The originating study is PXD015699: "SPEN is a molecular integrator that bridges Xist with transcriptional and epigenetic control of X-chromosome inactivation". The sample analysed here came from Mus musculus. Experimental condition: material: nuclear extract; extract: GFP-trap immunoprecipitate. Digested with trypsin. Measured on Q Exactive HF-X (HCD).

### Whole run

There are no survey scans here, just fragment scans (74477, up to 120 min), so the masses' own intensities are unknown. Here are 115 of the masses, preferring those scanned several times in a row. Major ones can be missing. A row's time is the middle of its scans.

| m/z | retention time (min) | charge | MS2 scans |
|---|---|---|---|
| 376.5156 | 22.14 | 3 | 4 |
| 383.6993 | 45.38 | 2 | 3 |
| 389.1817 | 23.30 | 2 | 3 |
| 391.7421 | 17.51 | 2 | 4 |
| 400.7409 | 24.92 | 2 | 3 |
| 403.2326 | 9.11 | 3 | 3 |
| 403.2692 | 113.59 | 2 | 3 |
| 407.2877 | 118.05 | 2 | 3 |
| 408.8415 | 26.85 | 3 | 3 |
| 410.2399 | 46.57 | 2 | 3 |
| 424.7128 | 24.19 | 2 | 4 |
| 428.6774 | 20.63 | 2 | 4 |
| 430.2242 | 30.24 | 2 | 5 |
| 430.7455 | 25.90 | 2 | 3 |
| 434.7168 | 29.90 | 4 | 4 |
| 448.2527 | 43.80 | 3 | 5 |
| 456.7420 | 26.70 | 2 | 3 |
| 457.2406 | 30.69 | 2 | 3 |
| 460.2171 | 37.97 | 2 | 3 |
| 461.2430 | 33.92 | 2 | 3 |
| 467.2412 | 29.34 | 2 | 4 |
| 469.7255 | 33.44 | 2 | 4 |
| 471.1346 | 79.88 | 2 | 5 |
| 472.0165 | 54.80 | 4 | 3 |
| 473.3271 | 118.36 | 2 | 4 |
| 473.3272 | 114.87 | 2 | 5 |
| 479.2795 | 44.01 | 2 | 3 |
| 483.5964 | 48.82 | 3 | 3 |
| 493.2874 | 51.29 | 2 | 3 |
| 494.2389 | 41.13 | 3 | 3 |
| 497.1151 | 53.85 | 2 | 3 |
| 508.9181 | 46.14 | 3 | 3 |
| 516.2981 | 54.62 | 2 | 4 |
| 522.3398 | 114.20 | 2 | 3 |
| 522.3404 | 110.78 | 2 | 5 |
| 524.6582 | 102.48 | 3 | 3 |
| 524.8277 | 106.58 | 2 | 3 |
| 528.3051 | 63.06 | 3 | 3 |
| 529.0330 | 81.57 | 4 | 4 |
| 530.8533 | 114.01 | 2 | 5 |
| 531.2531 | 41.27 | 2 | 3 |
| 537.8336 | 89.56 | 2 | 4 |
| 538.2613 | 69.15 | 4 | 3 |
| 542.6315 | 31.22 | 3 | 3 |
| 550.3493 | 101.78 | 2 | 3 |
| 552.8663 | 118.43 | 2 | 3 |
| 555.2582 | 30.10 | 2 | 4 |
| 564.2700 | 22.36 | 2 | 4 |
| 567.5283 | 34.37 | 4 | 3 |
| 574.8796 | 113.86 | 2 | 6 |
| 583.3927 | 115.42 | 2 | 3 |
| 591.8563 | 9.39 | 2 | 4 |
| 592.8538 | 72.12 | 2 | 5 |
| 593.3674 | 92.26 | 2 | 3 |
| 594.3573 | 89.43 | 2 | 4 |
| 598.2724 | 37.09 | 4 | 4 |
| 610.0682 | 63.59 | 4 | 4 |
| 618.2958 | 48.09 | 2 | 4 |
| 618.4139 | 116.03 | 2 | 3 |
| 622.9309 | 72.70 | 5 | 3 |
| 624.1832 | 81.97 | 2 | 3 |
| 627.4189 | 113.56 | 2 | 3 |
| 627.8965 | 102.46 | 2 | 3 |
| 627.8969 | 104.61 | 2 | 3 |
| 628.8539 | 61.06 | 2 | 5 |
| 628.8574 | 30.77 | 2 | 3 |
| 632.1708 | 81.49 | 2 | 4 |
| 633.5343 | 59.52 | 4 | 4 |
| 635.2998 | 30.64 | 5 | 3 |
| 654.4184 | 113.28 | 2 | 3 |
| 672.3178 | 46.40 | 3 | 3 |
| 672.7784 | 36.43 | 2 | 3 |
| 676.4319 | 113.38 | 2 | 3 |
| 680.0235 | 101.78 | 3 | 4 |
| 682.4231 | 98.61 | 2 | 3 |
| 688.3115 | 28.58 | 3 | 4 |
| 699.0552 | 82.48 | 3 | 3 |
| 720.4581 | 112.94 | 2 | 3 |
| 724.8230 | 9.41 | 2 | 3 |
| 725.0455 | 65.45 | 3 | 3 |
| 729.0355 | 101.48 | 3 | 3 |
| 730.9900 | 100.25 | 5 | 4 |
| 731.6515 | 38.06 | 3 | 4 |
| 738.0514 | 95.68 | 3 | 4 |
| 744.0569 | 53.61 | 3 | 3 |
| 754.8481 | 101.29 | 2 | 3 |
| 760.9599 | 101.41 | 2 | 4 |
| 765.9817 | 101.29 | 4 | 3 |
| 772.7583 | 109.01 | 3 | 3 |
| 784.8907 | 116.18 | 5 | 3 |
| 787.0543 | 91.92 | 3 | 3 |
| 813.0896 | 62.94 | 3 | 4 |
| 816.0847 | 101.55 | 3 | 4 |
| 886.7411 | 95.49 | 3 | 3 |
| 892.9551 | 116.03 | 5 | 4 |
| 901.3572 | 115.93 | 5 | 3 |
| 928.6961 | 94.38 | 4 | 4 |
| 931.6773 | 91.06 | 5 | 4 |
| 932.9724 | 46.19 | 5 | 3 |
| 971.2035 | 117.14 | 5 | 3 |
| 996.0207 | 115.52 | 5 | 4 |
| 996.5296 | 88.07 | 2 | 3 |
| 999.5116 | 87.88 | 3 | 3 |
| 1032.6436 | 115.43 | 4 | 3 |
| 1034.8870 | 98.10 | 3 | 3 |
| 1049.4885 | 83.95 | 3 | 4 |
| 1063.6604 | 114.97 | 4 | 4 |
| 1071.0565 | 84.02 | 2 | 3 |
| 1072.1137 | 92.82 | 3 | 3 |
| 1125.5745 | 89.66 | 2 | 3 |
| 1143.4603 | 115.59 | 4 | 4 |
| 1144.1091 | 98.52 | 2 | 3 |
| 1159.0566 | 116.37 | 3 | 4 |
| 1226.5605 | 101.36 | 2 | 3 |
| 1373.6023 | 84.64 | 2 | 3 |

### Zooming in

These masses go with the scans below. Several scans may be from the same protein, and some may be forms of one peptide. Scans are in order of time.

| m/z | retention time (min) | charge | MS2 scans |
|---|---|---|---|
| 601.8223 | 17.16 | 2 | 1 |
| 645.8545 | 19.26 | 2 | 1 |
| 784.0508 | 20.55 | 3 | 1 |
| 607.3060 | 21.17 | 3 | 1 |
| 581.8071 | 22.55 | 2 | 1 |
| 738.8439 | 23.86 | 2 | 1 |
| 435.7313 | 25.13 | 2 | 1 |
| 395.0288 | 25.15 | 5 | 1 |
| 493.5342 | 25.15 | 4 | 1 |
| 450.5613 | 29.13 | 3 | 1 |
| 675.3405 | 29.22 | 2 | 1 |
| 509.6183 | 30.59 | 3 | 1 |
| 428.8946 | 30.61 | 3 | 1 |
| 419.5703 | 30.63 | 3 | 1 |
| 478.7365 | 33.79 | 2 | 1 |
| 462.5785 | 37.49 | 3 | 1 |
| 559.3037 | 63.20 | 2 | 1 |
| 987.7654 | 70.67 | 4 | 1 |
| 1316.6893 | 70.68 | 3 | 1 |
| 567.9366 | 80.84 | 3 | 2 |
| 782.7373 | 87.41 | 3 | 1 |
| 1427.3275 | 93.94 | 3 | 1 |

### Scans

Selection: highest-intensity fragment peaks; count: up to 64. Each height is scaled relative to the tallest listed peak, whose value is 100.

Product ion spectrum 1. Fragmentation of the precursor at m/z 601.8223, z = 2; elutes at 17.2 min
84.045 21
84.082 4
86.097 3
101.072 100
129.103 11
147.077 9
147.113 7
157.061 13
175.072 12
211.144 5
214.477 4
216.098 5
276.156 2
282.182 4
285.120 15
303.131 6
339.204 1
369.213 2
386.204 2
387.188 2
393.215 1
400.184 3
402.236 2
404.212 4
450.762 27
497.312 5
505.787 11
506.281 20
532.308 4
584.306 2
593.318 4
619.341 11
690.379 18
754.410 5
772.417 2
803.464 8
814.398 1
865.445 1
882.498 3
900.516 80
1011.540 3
Proposed peptide: SSQPLASKQEK, 99%
Protein: High mobility group protein HMG-I/HMG-Y (Hmga1, P17095)
Matched peaks: 147.113 -> y1; 276.156 -> y2; 404.212 -> y3; 532.308 -> y4; 619.341 -> y5; 690.379 -> y6; 803.464 -> y7; 402.236 -> y7++; 900.516 -> y8; 450.762 -> y8++; 175.072 -> b2; 303.131 -> b3; 400.184 -> b4; 584.306 -> b6; 129.103 -> y1-H2O; 386.204 -> y3-H2O; 387.188 -> y3-NH3; 882.498 -> y8-H2O; 1011.540 -> y9-NH3; 505.787 -> y9-H2O++; 506.281 -> y9-NH3++; 157.061 -> b2-H2O; 285.120 -> b3-H2O; 147.077 -> a2; 211.144 -> int(PL); 216.098 -> int(SQ); 282.182 -> int(PLA); 339.204 -> int(QPL); 369.213 -> int(PLAS); 497.312 -> int(PLASK); 84.045 -> immonium E-H2O; 84.082 -> immonium K-NH3; 86.097 -> immonium L/I; 101.072 -> immonium Q

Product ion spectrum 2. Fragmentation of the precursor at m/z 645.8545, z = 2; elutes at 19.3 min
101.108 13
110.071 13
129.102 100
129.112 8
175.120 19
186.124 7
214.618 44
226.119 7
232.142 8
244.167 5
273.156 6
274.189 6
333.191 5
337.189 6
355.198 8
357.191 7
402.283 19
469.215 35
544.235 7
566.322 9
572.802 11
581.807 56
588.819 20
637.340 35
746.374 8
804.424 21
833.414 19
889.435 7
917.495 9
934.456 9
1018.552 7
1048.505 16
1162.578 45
Proposed peptide: KGSTLEGSEVRK, 99%
Protein: Eukaryotic translation initiation factor 2D (Eif2d, Q61211)
Matched peaks: 402.283 -> y3; 804.424 -> y7; 917.495 -> y8; 1018.552 -> y9; 581.807 -> y11++; 186.124 -> b2; 273.156 -> b3; 889.435 -> b9; 572.802 -> b11++; 129.102 -> y1-H2O; 101.108 -> a1; 637.340 -> p-NH3++; 129.112 -> immonium R

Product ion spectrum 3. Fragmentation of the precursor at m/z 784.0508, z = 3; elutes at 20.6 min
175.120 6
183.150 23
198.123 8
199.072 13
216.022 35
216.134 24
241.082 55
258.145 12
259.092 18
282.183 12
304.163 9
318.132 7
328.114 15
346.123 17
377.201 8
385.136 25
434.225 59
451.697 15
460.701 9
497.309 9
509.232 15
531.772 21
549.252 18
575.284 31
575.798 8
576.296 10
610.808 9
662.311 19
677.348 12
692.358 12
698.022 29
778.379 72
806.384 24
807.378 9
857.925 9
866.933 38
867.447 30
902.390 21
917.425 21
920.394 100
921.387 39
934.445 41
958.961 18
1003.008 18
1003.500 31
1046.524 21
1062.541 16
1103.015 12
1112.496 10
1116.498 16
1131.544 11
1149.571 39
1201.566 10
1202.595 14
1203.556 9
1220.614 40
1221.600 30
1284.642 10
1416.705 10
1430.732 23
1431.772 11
Proposed peptide: [Acetyl]-SESGSKSSQPLASKQEKDGTEK, 99%
Protein: High mobility group protein HMG-I/HMG-Y (Hmga1, P17095)
Matched peaks: 377.201 -> y3; 434.225 -> y4; 549.252 -> y5; 677.348 -> y6; 806.384 -> y7; 934.445 -> y8; 1062.541 -> y9; 531.772 -> y9++; 1149.571 -> y10; 575.284 -> y10++; 1220.614 -> y11; 610.808 -> y11++; 1430.732 -> y13; 866.933 -> y16++; 1003.008 -> y19++; 1046.524 -> y20++; 698.022 -> y20+++; 259.092 -> b2; 346.123 -> b3; 920.394 -> b9; 460.701 -> b9++; 509.232 -> b10++; 1201.566 -> b12; 1416.705 -> b14; 958.961 -> b18++; 258.145 -> y2-H2O; 917.425 -> y8-NH3; 1131.544 -> y10-H2O; 1202.595 -> y11-H2O; 857.925 -> y16-H2O++; 241.082 -> b2-H2O; 328.114 -> b3-H2O; 385.136 -> b4-H2O; 902.390 -> b9-H2O; 451.697 -> b9-H2O++; 318.132 -> a3; 778.379 -> p-NH3+++; 198.123 -> int(SK-H2O); 216.134 -> int(SK); 497.309 -> int(PLASK)

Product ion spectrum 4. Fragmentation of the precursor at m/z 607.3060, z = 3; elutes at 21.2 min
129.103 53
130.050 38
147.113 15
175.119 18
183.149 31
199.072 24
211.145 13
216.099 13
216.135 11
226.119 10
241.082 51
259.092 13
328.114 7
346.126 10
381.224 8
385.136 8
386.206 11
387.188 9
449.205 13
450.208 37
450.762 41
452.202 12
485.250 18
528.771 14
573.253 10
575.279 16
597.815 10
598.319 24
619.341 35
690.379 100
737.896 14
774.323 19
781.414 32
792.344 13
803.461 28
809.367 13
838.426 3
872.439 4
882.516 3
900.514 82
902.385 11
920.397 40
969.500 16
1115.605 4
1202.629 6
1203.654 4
Against scan 3, the neutral mass is about 530.23 Da lighter. Shared peaks include that scan's b2, b3 and b9. Shifted by that mass, divided by the ion's charge: scan 3's y6 to 147.113 (y1 here), y10 to 619.341 (y5 here), y11 to 690.379 (y6 here), y13 to 900.514 (y8 here), y19++ to 737.896 (y14++ here).
Proposed peptide: [Acetyl]-SESGSKSSQPLASKQEK, 99%
Protein: High mobility group protein HMG-I/HMG-Y (Hmga1, P17095)
Matched peaks: 147.113 -> y1; 619.341 -> y5; 690.379 -> y6; 803.461 -> y7; 900.514 -> y8; 450.762 -> y8++; 1115.605 -> y10; 1202.629 -> y11; 737.896 -> y14++; 781.414 -> y15++; 130.050 -> b1; 259.092 -> b2; 346.126 -> b3; 792.344 -> b8; 920.397 -> b9; 129.103 -> y1-H2O; 386.206 -> y3-H2O; 387.188 -> y3-NH3; 882.516 -> y8-H2O; 241.082 -> b2-H2O; 328.114 -> b3-H2O; 385.136 -> b4-H2O; 774.323 -> b8-H2O; 902.385 -> b9-H2O; 183.149 -> int(PL-CO); 211.145 -> int(PL); 216.099 -> int(SQ); 216.135 -> int(SK); 226.119 -> int(QP)

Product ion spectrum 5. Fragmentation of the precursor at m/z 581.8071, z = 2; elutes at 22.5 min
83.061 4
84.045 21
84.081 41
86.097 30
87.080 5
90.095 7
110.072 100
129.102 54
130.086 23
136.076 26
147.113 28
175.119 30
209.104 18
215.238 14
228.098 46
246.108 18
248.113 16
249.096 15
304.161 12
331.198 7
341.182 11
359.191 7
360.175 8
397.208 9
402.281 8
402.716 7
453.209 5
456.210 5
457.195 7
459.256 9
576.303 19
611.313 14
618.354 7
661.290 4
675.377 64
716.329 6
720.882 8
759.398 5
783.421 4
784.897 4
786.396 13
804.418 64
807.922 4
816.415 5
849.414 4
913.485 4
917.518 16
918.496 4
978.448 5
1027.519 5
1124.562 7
Proposed peptide: GSTLEGSEVRK, 99%
Protein: Eukaryotic translation initiation factor 2D (Eif2d, Q61211)
Matched peaks: 147.113 -> y1; 402.281 -> y3; 618.354 -> y5; 675.377 -> y6; 804.418 -> y7; 402.716 -> y7++; 459.256 -> y8++; 246.108 -> b3; 359.191 -> b4; 129.102 -> y1-H2O; 130.086 -> y1-NH3; 228.098 -> b3-H2O; 341.182 -> b4-H2O; 331.198 -> a4; 84.045 -> immonium E-H2O; 84.081 -> immonium K-NH3; 86.097 -> immonium L/I

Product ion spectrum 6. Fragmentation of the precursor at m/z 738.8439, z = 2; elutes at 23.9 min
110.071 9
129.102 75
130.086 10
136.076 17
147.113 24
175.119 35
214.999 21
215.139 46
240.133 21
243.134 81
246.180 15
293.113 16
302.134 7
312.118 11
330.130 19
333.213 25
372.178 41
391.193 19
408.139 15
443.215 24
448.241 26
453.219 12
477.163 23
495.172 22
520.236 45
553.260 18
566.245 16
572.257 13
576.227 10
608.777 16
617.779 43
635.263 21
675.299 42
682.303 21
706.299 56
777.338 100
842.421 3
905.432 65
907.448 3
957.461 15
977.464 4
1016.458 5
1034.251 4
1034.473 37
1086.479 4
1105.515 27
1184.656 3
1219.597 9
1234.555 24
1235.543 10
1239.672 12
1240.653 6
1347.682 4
Proposed peptide: LEEAEKAADESER, 99%
Protein: Tropomyosin beta chain (Tpm2, P58774) (or a close relative)
Matched peaks: 175.119 -> y1; 391.193 -> y3; 520.236 -> y4; 635.263 -> y5; 706.299 -> y6; 777.338 -> y7; 905.432 -> y8; 453.219 -> y8++; 1034.473 -> y9; 1105.515 -> y10; 553.260 -> y10++; 1234.555 -> y11; 617.779 -> y11++; 682.303 -> y12++; 243.134 -> b2; 372.178 -> b3; 443.215 -> b4; 572.257 -> b5; 842.421 -> b8; 957.461 -> b9; 1016.458 -> y9-H2O; 608.777 -> y11-H2O++; 215.139 -> a2; 312.118 -> int(EEA-H2O); 330.130 -> int(EEA)

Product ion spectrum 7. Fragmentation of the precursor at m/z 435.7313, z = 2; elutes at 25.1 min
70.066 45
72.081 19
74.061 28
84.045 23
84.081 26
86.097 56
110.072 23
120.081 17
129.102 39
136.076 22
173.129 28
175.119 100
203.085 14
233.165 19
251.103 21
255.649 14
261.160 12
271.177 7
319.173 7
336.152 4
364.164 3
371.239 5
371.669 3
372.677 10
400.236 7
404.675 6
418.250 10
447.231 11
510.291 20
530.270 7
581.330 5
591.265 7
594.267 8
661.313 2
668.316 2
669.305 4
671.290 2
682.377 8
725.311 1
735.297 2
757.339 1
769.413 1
Proposed peptide: TSTAPLDR[Label:13C(6)15N(4)], 70%
Protein: Mitochondrial adenyl nucleotide antiporter SLC25A24 (Slc25a24, Q8BMD8), if the peptide is right
Matched peaks: 510.291 -> y4; 255.649 -> y4++; 581.330 -> y5; 682.377 -> y6; 769.413 -> y7; 74.061 -> a1; 70.066 -> immonium P; 86.097 -> immonium L/I

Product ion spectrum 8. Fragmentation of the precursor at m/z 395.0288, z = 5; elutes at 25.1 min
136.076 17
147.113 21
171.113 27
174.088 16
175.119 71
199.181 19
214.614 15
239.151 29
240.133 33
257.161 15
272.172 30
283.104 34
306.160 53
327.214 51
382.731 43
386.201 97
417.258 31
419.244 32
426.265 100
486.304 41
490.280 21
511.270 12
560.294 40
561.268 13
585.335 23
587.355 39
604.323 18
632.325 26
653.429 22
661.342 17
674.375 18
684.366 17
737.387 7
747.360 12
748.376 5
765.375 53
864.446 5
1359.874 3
Proposed peptide: KQPPKEPSEVPTPKRPR, 90%
Protein: a variant or close relative of High mobility group protein HMG-I/HMG-Y (Hmga1, P17095)
Matched peaks: 175.119 -> y1; 272.172 -> y2; 327.214 -> y5++; 426.265 -> y7++; 257.161 -> b2; 511.270 -> b9++; 417.258 -> y7-H2O++; 239.151 -> b2-H2O; 240.133 -> b2-NH3

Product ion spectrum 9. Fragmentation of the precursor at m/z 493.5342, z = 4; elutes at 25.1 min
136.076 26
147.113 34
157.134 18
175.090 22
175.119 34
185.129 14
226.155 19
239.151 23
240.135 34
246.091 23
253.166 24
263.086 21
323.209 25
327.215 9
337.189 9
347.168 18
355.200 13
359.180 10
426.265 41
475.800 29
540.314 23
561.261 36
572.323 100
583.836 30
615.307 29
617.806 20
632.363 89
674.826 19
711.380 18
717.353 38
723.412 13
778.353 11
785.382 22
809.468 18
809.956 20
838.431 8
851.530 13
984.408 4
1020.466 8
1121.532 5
The same neutral mass as scan 8, at another charge and at about the same time. Shared peaks include that scan's y1, y5++ and y7++.
Proposed peptide: KQPPKEPSEVPTPKRPR, 99%
Protein: a variant or close relative of High mobility group protein HMG-I/HMG-Y (Hmga1, P17095)
Matched peaks: 175.119 -> y1; 327.215 -> y5++; 851.530 -> y7; 426.265 -> y7++; 475.800 -> y8++; 540.314 -> y9++; 583.836 -> y10++; 632.363 -> y11++; 809.468 -> y14++; 572.323 -> y15+++; 239.151 -> b2-H2O; 240.135 -> b2-NH3; 337.189 -> b3-NH3; 226.155 -> int(PK); 323.209 -> int(PPK); 355.200 -> int(PKE)

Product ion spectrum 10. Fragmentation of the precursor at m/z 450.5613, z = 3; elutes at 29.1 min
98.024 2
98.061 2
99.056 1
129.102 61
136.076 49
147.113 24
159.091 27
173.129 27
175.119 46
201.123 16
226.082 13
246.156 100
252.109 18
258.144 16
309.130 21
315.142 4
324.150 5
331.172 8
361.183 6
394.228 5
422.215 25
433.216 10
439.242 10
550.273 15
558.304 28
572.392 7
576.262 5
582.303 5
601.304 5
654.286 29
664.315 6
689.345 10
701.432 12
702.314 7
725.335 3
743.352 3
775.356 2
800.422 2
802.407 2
Proposed peptide: NHGLQNQPWQK, 99%
Protein: Transcriptional repressor NF-X1 (Nfx1, B1AY10)
Matched peaks: 147.113 -> y1; 558.304 -> y4; 252.109 -> b2; 309.130 -> b3; 422.215 -> b4; 550.273 -> b5; 664.315 -> b6; 129.102 -> y1-H2O; 258.144 -> y2-NH3; 324.150 -> b6-NH3++; 159.091 -> immonium W

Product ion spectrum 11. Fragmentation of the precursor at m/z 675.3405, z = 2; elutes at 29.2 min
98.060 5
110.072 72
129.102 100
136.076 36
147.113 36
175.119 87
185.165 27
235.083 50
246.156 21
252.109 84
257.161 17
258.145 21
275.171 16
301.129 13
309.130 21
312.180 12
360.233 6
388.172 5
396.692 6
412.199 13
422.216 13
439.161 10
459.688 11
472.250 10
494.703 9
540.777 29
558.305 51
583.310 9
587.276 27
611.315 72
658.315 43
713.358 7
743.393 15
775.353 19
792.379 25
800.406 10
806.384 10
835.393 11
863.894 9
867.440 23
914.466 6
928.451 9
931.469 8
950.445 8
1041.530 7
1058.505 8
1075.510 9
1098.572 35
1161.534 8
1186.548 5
Same neutral mass as scan 10, in a different charge state and at about the same time. Recurring here: scan 10's b2, b3, b4, y1 and y4.
Proposed peptide: NHGLQNQPWQK, 99%
Protein: Transcriptional repressor NF-X1 (Nfx1, B1AY10)
Matched peaks: 147.113 -> y1; 275.171 -> y2; 558.305 -> y4; 800.406 -> y6; 1098.572 -> y9; 252.109 -> b2; 309.130 -> b3; 422.216 -> b4; 792.379 -> b7; 396.692 -> b7++; 1075.510 -> b9; 129.102 -> y1-H2O; 257.161 -> y2-H2O; 258.145 -> y2-NH3; 235.083 -> b2-NH3; 775.353 -> b7-NH3; 1186.548 -> b10-NH3; 412.199 -> int(QPW); 110.072 -> immonium H

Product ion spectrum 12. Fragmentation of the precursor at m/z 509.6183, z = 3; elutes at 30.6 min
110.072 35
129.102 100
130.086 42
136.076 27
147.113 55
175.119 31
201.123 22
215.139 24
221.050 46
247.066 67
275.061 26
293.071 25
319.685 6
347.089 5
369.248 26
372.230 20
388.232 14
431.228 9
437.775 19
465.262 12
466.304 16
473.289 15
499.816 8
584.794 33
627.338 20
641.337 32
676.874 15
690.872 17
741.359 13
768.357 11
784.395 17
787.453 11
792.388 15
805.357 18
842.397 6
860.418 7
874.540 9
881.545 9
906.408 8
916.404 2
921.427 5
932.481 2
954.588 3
Proposed peptide: NRLVDADNRNLVK, 90%
Protein: Eukaryotic translation initiation factor 2D (Eif2d, Q61211)
Matched peaks: 147.113 -> y1; 372.230 -> y6++; 465.262 -> y8++; 784.395 -> b7; 584.794 -> b10++; 641.337 -> b11++; 690.872 -> b12++; 129.102 -> y1-H2O; 130.086 -> y1-NH3

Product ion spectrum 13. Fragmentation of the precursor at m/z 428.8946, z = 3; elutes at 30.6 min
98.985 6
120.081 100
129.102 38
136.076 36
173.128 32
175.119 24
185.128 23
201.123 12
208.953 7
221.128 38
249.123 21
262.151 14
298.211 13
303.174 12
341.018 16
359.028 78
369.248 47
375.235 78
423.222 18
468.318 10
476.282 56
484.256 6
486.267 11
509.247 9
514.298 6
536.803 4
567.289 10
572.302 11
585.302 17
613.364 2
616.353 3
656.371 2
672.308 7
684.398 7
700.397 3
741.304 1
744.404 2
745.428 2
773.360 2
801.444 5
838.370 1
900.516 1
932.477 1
Proposed peptide: KAAQLTYNYGR, 90%
Protein: Transcriptional repressor NF-X1 (Nfx1, B1AY10)
Matched peaks: 175.119 -> y1; 509.247 -> y4; 672.308 -> y5; 773.360 -> y6; 613.364 -> b6; 423.222 -> p-NH3+++; 136.076 -> immonium Y

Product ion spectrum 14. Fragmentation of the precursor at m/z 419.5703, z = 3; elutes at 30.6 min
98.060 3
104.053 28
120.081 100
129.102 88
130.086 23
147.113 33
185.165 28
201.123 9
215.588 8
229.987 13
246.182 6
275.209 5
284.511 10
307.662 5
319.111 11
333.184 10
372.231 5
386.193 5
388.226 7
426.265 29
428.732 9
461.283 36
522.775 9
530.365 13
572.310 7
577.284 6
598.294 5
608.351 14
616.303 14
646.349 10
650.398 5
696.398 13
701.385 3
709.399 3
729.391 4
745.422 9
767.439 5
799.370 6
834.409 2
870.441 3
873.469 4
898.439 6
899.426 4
Proposed peptide: LVDADNRNLVK, 99%
Protein: Eukaryotic translation initiation factor 2D (Eif2d, Q61211)
Matched peaks: 147.113 -> y1; 246.182 -> y2; 372.231 -> y6++; 522.775 -> y9++; 572.310 -> y10++; 898.439 -> b8; 129.102 -> y1-H2O; 130.086 -> y1-NH3; 185.165 -> a2; 870.441 -> a8

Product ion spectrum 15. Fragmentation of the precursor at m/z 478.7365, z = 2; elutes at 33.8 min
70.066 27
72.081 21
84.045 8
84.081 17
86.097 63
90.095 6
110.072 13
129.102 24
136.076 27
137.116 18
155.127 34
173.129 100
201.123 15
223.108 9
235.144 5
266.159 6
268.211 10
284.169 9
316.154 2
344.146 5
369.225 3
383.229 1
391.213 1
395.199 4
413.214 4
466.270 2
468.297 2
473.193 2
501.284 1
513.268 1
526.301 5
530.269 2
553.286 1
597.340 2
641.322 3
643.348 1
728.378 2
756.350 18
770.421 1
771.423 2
Proposed peptide: SIDDLEEK[Label:13C(6)15N(2)], 99%
Protein: a variant or close relative of Tropomyosin beta chain (Tpm2, P58774)
Matched peaks: 155.127 -> y1; 284.169 -> y2; 413.214 -> y3; 526.301 -> y4; 641.322 -> y5; 756.350 -> y6; 201.123 -> b2; 316.154 -> b3; 137.116 -> y1-H2O; 266.159 -> y2-H2O; 395.199 -> y3-H2O; 173.129 -> a2; 344.146 -> int(IDD); 84.045 -> immonium E-H2O; 86.097 -> immonium L/I

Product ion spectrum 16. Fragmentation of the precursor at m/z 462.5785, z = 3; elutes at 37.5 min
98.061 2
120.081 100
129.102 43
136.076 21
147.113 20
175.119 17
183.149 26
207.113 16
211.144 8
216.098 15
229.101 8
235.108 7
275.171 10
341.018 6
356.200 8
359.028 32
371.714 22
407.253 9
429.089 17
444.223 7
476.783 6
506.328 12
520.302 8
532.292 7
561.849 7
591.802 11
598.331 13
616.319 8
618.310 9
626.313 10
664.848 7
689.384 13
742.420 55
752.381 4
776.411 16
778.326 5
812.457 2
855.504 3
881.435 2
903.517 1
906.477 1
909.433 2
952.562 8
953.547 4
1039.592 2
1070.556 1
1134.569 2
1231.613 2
Proposed peptide: TNMSPIPKDNLR, 99%
Protein: Transcriptional repressor NF-X1 (Nfx1, B1AY10)
Matched peaks: 175.119 -> y1; 742.420 -> y6; 371.714 -> y6++; 855.504 -> y7; 952.562 -> y8; 476.783 -> y8++; 1039.592 -> y9; 520.302 -> y9++; 216.098 -> b2

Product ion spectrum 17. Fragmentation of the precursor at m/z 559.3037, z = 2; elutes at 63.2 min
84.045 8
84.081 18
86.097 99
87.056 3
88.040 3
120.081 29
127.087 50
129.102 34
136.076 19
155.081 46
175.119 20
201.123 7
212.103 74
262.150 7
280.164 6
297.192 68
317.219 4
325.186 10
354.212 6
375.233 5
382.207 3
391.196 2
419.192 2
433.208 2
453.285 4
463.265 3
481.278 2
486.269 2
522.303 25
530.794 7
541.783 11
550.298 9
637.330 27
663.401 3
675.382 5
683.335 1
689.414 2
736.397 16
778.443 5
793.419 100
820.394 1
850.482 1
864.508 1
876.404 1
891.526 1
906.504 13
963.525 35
Proposed peptide: GPGLGVDFISR, 99%
Protein: Enkurin domain-containing protein 1 (Enkd1, Q7TSV9)
Matched peaks: 175.119 -> y1; 262.150 -> y2; 375.233 -> y3; 522.303 -> y4; 637.330 -> y5; 736.397 -> y6; 793.419 -> y7; 906.504 -> y8; 963.525 -> y9; 530.794 -> y10++; 155.081 -> b2; 212.103 -> b3; 325.186 -> b4; 382.207 -> b5; 481.278 -> b6; 463.265 -> b6-H2O; 127.087 -> a2; 297.192 -> a4; 354.212 -> a5; 453.285 -> a6; 550.298 -> p-H2O++; 201.123 -> int(IS); 419.192 -> int(GVDF); 86.097 -> immonium L/I; 88.040 -> immonium D; 120.081 -> immonium F

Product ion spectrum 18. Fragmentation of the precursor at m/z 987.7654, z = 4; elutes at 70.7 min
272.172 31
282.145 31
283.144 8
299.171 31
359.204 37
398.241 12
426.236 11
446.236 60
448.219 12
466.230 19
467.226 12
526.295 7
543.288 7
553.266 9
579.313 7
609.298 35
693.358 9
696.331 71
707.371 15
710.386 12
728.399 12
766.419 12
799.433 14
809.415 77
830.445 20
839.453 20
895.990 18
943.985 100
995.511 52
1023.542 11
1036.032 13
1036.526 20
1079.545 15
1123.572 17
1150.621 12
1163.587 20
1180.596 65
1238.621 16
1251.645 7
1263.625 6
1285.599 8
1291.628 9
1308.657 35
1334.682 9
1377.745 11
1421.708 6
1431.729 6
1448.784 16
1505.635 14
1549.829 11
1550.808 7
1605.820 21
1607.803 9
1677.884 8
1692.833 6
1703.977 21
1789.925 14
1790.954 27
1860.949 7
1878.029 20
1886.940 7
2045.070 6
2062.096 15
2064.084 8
Proposed peptide: QAVVQTTPPRDLAATQISPSPPSPSIQGQSVLSYSPSR, 99%
Protein: Transmembrane protein 209 (Tmem209, Q8BRG8)
Matched peaks: 359.204 -> y3; 446.236 -> y4; 609.298 -> y5; 696.331 -> y6; 809.415 -> y7; 995.511 -> y9; 1123.572 -> y10; 1180.596 -> y11; 1308.657 -> y12; 1605.820 -> y15; 1692.833 -> y16; 1789.925 -> y17; 1886.940 -> y18; 943.985 -> y18++; 1036.032 -> y20++; 1079.545 -> y21++; 299.171 -> b3; 398.241 -> b4; 526.295 -> b5; 728.399 -> b7; 1377.745 -> b13; 1448.784 -> b14; 1549.829 -> b15; 1677.884 -> b16; 839.453 -> b16++; 1790.954 -> b17; 895.990 -> b17++; 1878.029 -> b18; 2062.096 -> b20; 1291.628 -> y12-NH3; 282.145 -> b3-NH3; 710.386 -> b7-H2O; 766.419 -> b15-H2O++; 830.445 -> b16-H2O++; 2045.070 -> b20-NH3; 426.236 -> int(QISP); 466.230 -> int(PSPPS); 579.313 -> int(PPSPSI); 1036.526 -> y20++ 13C

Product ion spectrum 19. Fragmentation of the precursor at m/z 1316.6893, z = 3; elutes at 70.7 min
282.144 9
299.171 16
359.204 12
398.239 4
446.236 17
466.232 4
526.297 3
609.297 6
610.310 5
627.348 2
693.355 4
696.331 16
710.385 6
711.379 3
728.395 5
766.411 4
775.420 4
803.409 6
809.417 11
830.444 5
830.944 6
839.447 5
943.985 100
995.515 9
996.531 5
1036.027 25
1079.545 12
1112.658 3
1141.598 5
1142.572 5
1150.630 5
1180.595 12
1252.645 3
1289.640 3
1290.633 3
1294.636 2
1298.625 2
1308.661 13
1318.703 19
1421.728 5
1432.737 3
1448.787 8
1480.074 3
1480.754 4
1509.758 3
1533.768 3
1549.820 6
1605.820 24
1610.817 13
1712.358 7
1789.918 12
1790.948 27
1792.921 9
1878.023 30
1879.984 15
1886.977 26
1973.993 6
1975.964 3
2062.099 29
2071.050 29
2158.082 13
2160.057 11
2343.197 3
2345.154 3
Same neutral mass as scan 18, at another charge and at about the same time. The peaks in common include that scan's y11, y12, y15, y17, y18, y18++, y20++ and y21++.
Proposed peptide: QAVVQTTPPRDLAATQISPSPPSPSIQGQSVLSYSPSR, 99%
Protein: Transmembrane protein 209 (Tmem209, Q8BRG8)
Matched peaks: 359.204 -> y3; 446.236 -> y4; 609.297 -> y5; 696.331 -> y6; 809.417 -> y7; 995.515 -> y9; 1180.595 -> y11; 1308.661 -> y12; 1421.728 -> y13; 711.379 -> y13++; 1605.820 -> y15; 803.409 -> y15++; 1789.918 -> y17; 1886.977 -> y18; 943.985 -> y18++; 1973.993 -> y19; 2071.050 -> y20; 1036.027 -> y20++; 2158.082 -> y21; 1079.545 -> y21++; 1610.817 -> y31++; 299.171 -> b3; 398.239 -> b4; 526.297 -> b5; 627.348 -> b6; 728.395 -> b7; 1448.787 -> b14; 1549.820 -> b15; 775.420 -> b15++; 839.447 -> b16++; 1878.023 -> b18; 2062.099 -> b20; 2343.197 -> b23; 1290.633 -> y12-H2O; 282.144 -> b3-NH3; 610.310 -> b6-NH3; 710.385 -> b7-H2O; 766.411 -> b15-H2O++; 830.444 -> b16-H2O++; 830.944 -> b16-NH3++; 466.232 -> int(PSPPS)

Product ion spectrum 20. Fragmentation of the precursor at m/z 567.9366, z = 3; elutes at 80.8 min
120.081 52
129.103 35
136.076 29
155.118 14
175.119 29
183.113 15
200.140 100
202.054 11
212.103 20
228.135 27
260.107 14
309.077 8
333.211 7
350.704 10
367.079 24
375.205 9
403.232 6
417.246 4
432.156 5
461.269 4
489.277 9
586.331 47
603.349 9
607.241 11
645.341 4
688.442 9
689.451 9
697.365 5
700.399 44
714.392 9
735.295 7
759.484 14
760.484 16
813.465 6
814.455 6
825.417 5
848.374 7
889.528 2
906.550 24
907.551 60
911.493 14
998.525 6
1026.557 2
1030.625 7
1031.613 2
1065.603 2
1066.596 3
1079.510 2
Proposed peptide: [Acetyl]-MMQGDVSPNPSLIDR, 99%
Protein: Transmembrane protein 209 (Tmem209, Q8BRG8)
Matched peaks: 175.119 -> y1; 403.232 -> y3; 603.349 -> y5; 700.399 -> y6; 350.704 -> y6++; 814.455 -> y7; 911.493 -> y8; 998.525 -> y9; 586.331 -> y5-NH3; 432.156 -> int(MQGD)

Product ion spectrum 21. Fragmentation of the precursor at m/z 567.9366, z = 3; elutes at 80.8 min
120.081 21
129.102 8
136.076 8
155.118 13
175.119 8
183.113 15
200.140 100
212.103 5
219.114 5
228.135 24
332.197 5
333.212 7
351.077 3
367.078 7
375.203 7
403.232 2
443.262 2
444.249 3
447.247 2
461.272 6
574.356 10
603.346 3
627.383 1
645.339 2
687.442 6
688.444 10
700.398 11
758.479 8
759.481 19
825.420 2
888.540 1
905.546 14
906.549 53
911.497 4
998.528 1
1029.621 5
The same precursor as scan 20 and at about the same time. Shared peaks include scan 20's y1, y3, y5, y6, y8 and y9.
Proposed peptide: [Acetyl]-MMQGDVSPNPSLIDR, 90%
Protein: Transmembrane protein 209 (Tmem209, Q8BRG8)
Matched peaks: 175.119 -> y1; 403.232 -> y3; 603.346 -> y5; 700.398 -> y6; 911.497 -> y8; 998.528 -> y9; 447.247 -> y8-H2O++
Probable co-eluting peptide: NIFAILQSVK (2+, m/z 566.84): 228.135 -> b2; 333.212 -> y3; 375.203 -> b3; 461.272 -> y4; 574.356 -> y5; 687.442 -> y6; 758.479 -> y7; 905.546 -> y8

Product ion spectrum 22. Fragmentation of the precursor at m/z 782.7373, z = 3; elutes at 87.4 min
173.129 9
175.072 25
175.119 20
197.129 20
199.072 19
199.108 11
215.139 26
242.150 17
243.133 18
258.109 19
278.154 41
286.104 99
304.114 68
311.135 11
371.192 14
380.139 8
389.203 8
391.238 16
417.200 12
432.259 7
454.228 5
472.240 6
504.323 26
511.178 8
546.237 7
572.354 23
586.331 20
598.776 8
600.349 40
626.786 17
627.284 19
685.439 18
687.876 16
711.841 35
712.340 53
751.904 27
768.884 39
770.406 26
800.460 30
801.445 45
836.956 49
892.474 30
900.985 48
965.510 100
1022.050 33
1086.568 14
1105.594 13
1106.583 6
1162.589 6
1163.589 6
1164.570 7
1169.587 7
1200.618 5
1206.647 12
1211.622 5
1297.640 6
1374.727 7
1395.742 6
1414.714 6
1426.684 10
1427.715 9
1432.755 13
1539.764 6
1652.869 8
Proposed peptide: SSEIEQAVQSLDRNGIDLLMK, 99%
Protein: Actin-related protein 2/3 complex subunit 5-like protein (Arpc5l, Q9D898)
Matched peaks: 278.154 -> y2; 391.238 -> y3; 504.323 -> y4; 687.876 -> y12++; 751.904 -> y13++; 801.445 -> y14++; 836.956 -> y15++; 900.985 -> y16++; 965.510 -> y17++; 1022.050 -> y18++; 1086.568 -> y19++; 175.072 -> b2; 304.114 -> b3; 417.200 -> b4; 546.237 -> b5; 892.474 -> y16-NH3++; 286.104 -> b3-H2O; 1426.684 -> b13-NH3; 389.203 -> a4; 215.139 -> int(EI-CO); 243.133 -> int(EI); 258.109 -> int(EQ); 371.192 -> int(IEQ)

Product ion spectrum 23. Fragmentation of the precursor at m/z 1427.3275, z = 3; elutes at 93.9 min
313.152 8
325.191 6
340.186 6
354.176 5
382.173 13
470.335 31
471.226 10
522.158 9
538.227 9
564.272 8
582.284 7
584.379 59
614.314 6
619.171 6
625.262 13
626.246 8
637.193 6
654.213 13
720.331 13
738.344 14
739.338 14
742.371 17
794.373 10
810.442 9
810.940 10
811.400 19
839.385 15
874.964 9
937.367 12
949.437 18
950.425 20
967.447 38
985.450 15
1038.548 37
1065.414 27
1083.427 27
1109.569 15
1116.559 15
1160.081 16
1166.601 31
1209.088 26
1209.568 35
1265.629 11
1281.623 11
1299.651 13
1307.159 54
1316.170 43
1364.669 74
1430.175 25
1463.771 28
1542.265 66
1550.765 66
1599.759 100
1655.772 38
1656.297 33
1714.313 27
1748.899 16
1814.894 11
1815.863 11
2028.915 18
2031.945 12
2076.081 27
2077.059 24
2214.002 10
Proposed peptide: no confident match

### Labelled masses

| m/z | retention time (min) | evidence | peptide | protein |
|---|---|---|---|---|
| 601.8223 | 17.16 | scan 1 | SSQPLASKQEK | Hmga1 |
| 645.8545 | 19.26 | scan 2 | KGSTLEGSEVRK | Eif2d |
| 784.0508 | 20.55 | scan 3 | [Acetyl]-SESGSKSSQPLASKQEKDGTEK | Hmga1 |
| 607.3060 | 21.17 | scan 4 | [Acetyl]-SESGSKSSQPLASKQEK | Hmga1 |
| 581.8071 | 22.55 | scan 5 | GSTLEGSEVRK | Eif2d |
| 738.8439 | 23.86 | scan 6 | LEEAEKAADESER | Tpm2 (or a close relative) |
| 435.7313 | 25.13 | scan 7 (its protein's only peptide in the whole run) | TSTAPLDR[Label:13C(6)15N(4)] (uncertain) | Slc25a24, if the peptide is right (rests on one peptide) |
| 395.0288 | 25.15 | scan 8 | KQPPKEPSEVPTPKRPR | a variant or close relative of Hmga1 |
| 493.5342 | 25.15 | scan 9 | KQPPKEPSEVPTPKRPR | a variant or close relative of Hmga1 |
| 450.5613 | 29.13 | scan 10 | NHGLQNQPWQK | Nfx1 |
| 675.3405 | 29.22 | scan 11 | NHGLQNQPWQK | Nfx1 |
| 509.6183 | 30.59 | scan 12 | NRLVDADNRNLVK | Eif2d |
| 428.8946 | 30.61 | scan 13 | KAAQLTYNYGR | Nfx1 |
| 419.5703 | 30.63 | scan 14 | LVDADNRNLVK | Eif2d |
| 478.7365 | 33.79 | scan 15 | SIDDLEEK[Label:13C(6)15N(2)] | a variant or close relative of Tpm2 |
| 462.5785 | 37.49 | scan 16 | TNMSPIPKDNLR | Nfx1 |
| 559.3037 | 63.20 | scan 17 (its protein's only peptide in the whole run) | GPGLGVDFISR | Enkd1 (rests on one peptide) |
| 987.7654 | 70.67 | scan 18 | QAVVQTTPPRDLAATQISPSPPSPSIQGQSVLSYSPSR | Tmem209 |
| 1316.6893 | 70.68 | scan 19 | QAVVQTTPPRDLAATQISPSPPSPSIQGQSVLSYSPSR | Tmem209 |
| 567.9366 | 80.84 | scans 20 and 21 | [Acetyl]-MMQGDVSPNPSLIDR | Tmem209 |
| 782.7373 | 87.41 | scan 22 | SSEIEQAVQSLDRNGIDLLMK | Arpc5l |
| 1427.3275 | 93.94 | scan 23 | unlabelled | - |

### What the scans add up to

- Scans 1, 3, 4, 8 and 9: 4 peptides of High mobility group protein HMG-I/HMG-Y (Hmga1, P17095) or of its close relatives.
- Scans 2, 5, 12 and 14: 4 peptides of Eukaryotic translation initiation factor 2D (Eif2d, Q61211). These scans cover residues 389-400 and 409-421 of its 570 residues.
- Scans 6 and 15: 2 peptides of Tropomyosin beta chain (Tpm2, P58774) or of its close relatives.
- Scans 10, 11, 13 and 16: 3 peptides of Transcriptional repressor NF-X1 (Nfx1, B1AY10). These scans cover residues 95-105, 167-177 and 270-281 of its 1114 residues.
- Scans 18, 19, 20 and 21: 2 peptides of Transmembrane protein 209 (Tmem209, Q8BRG8). These scans cover residues 1-15 and 109-146 of its 561 residues.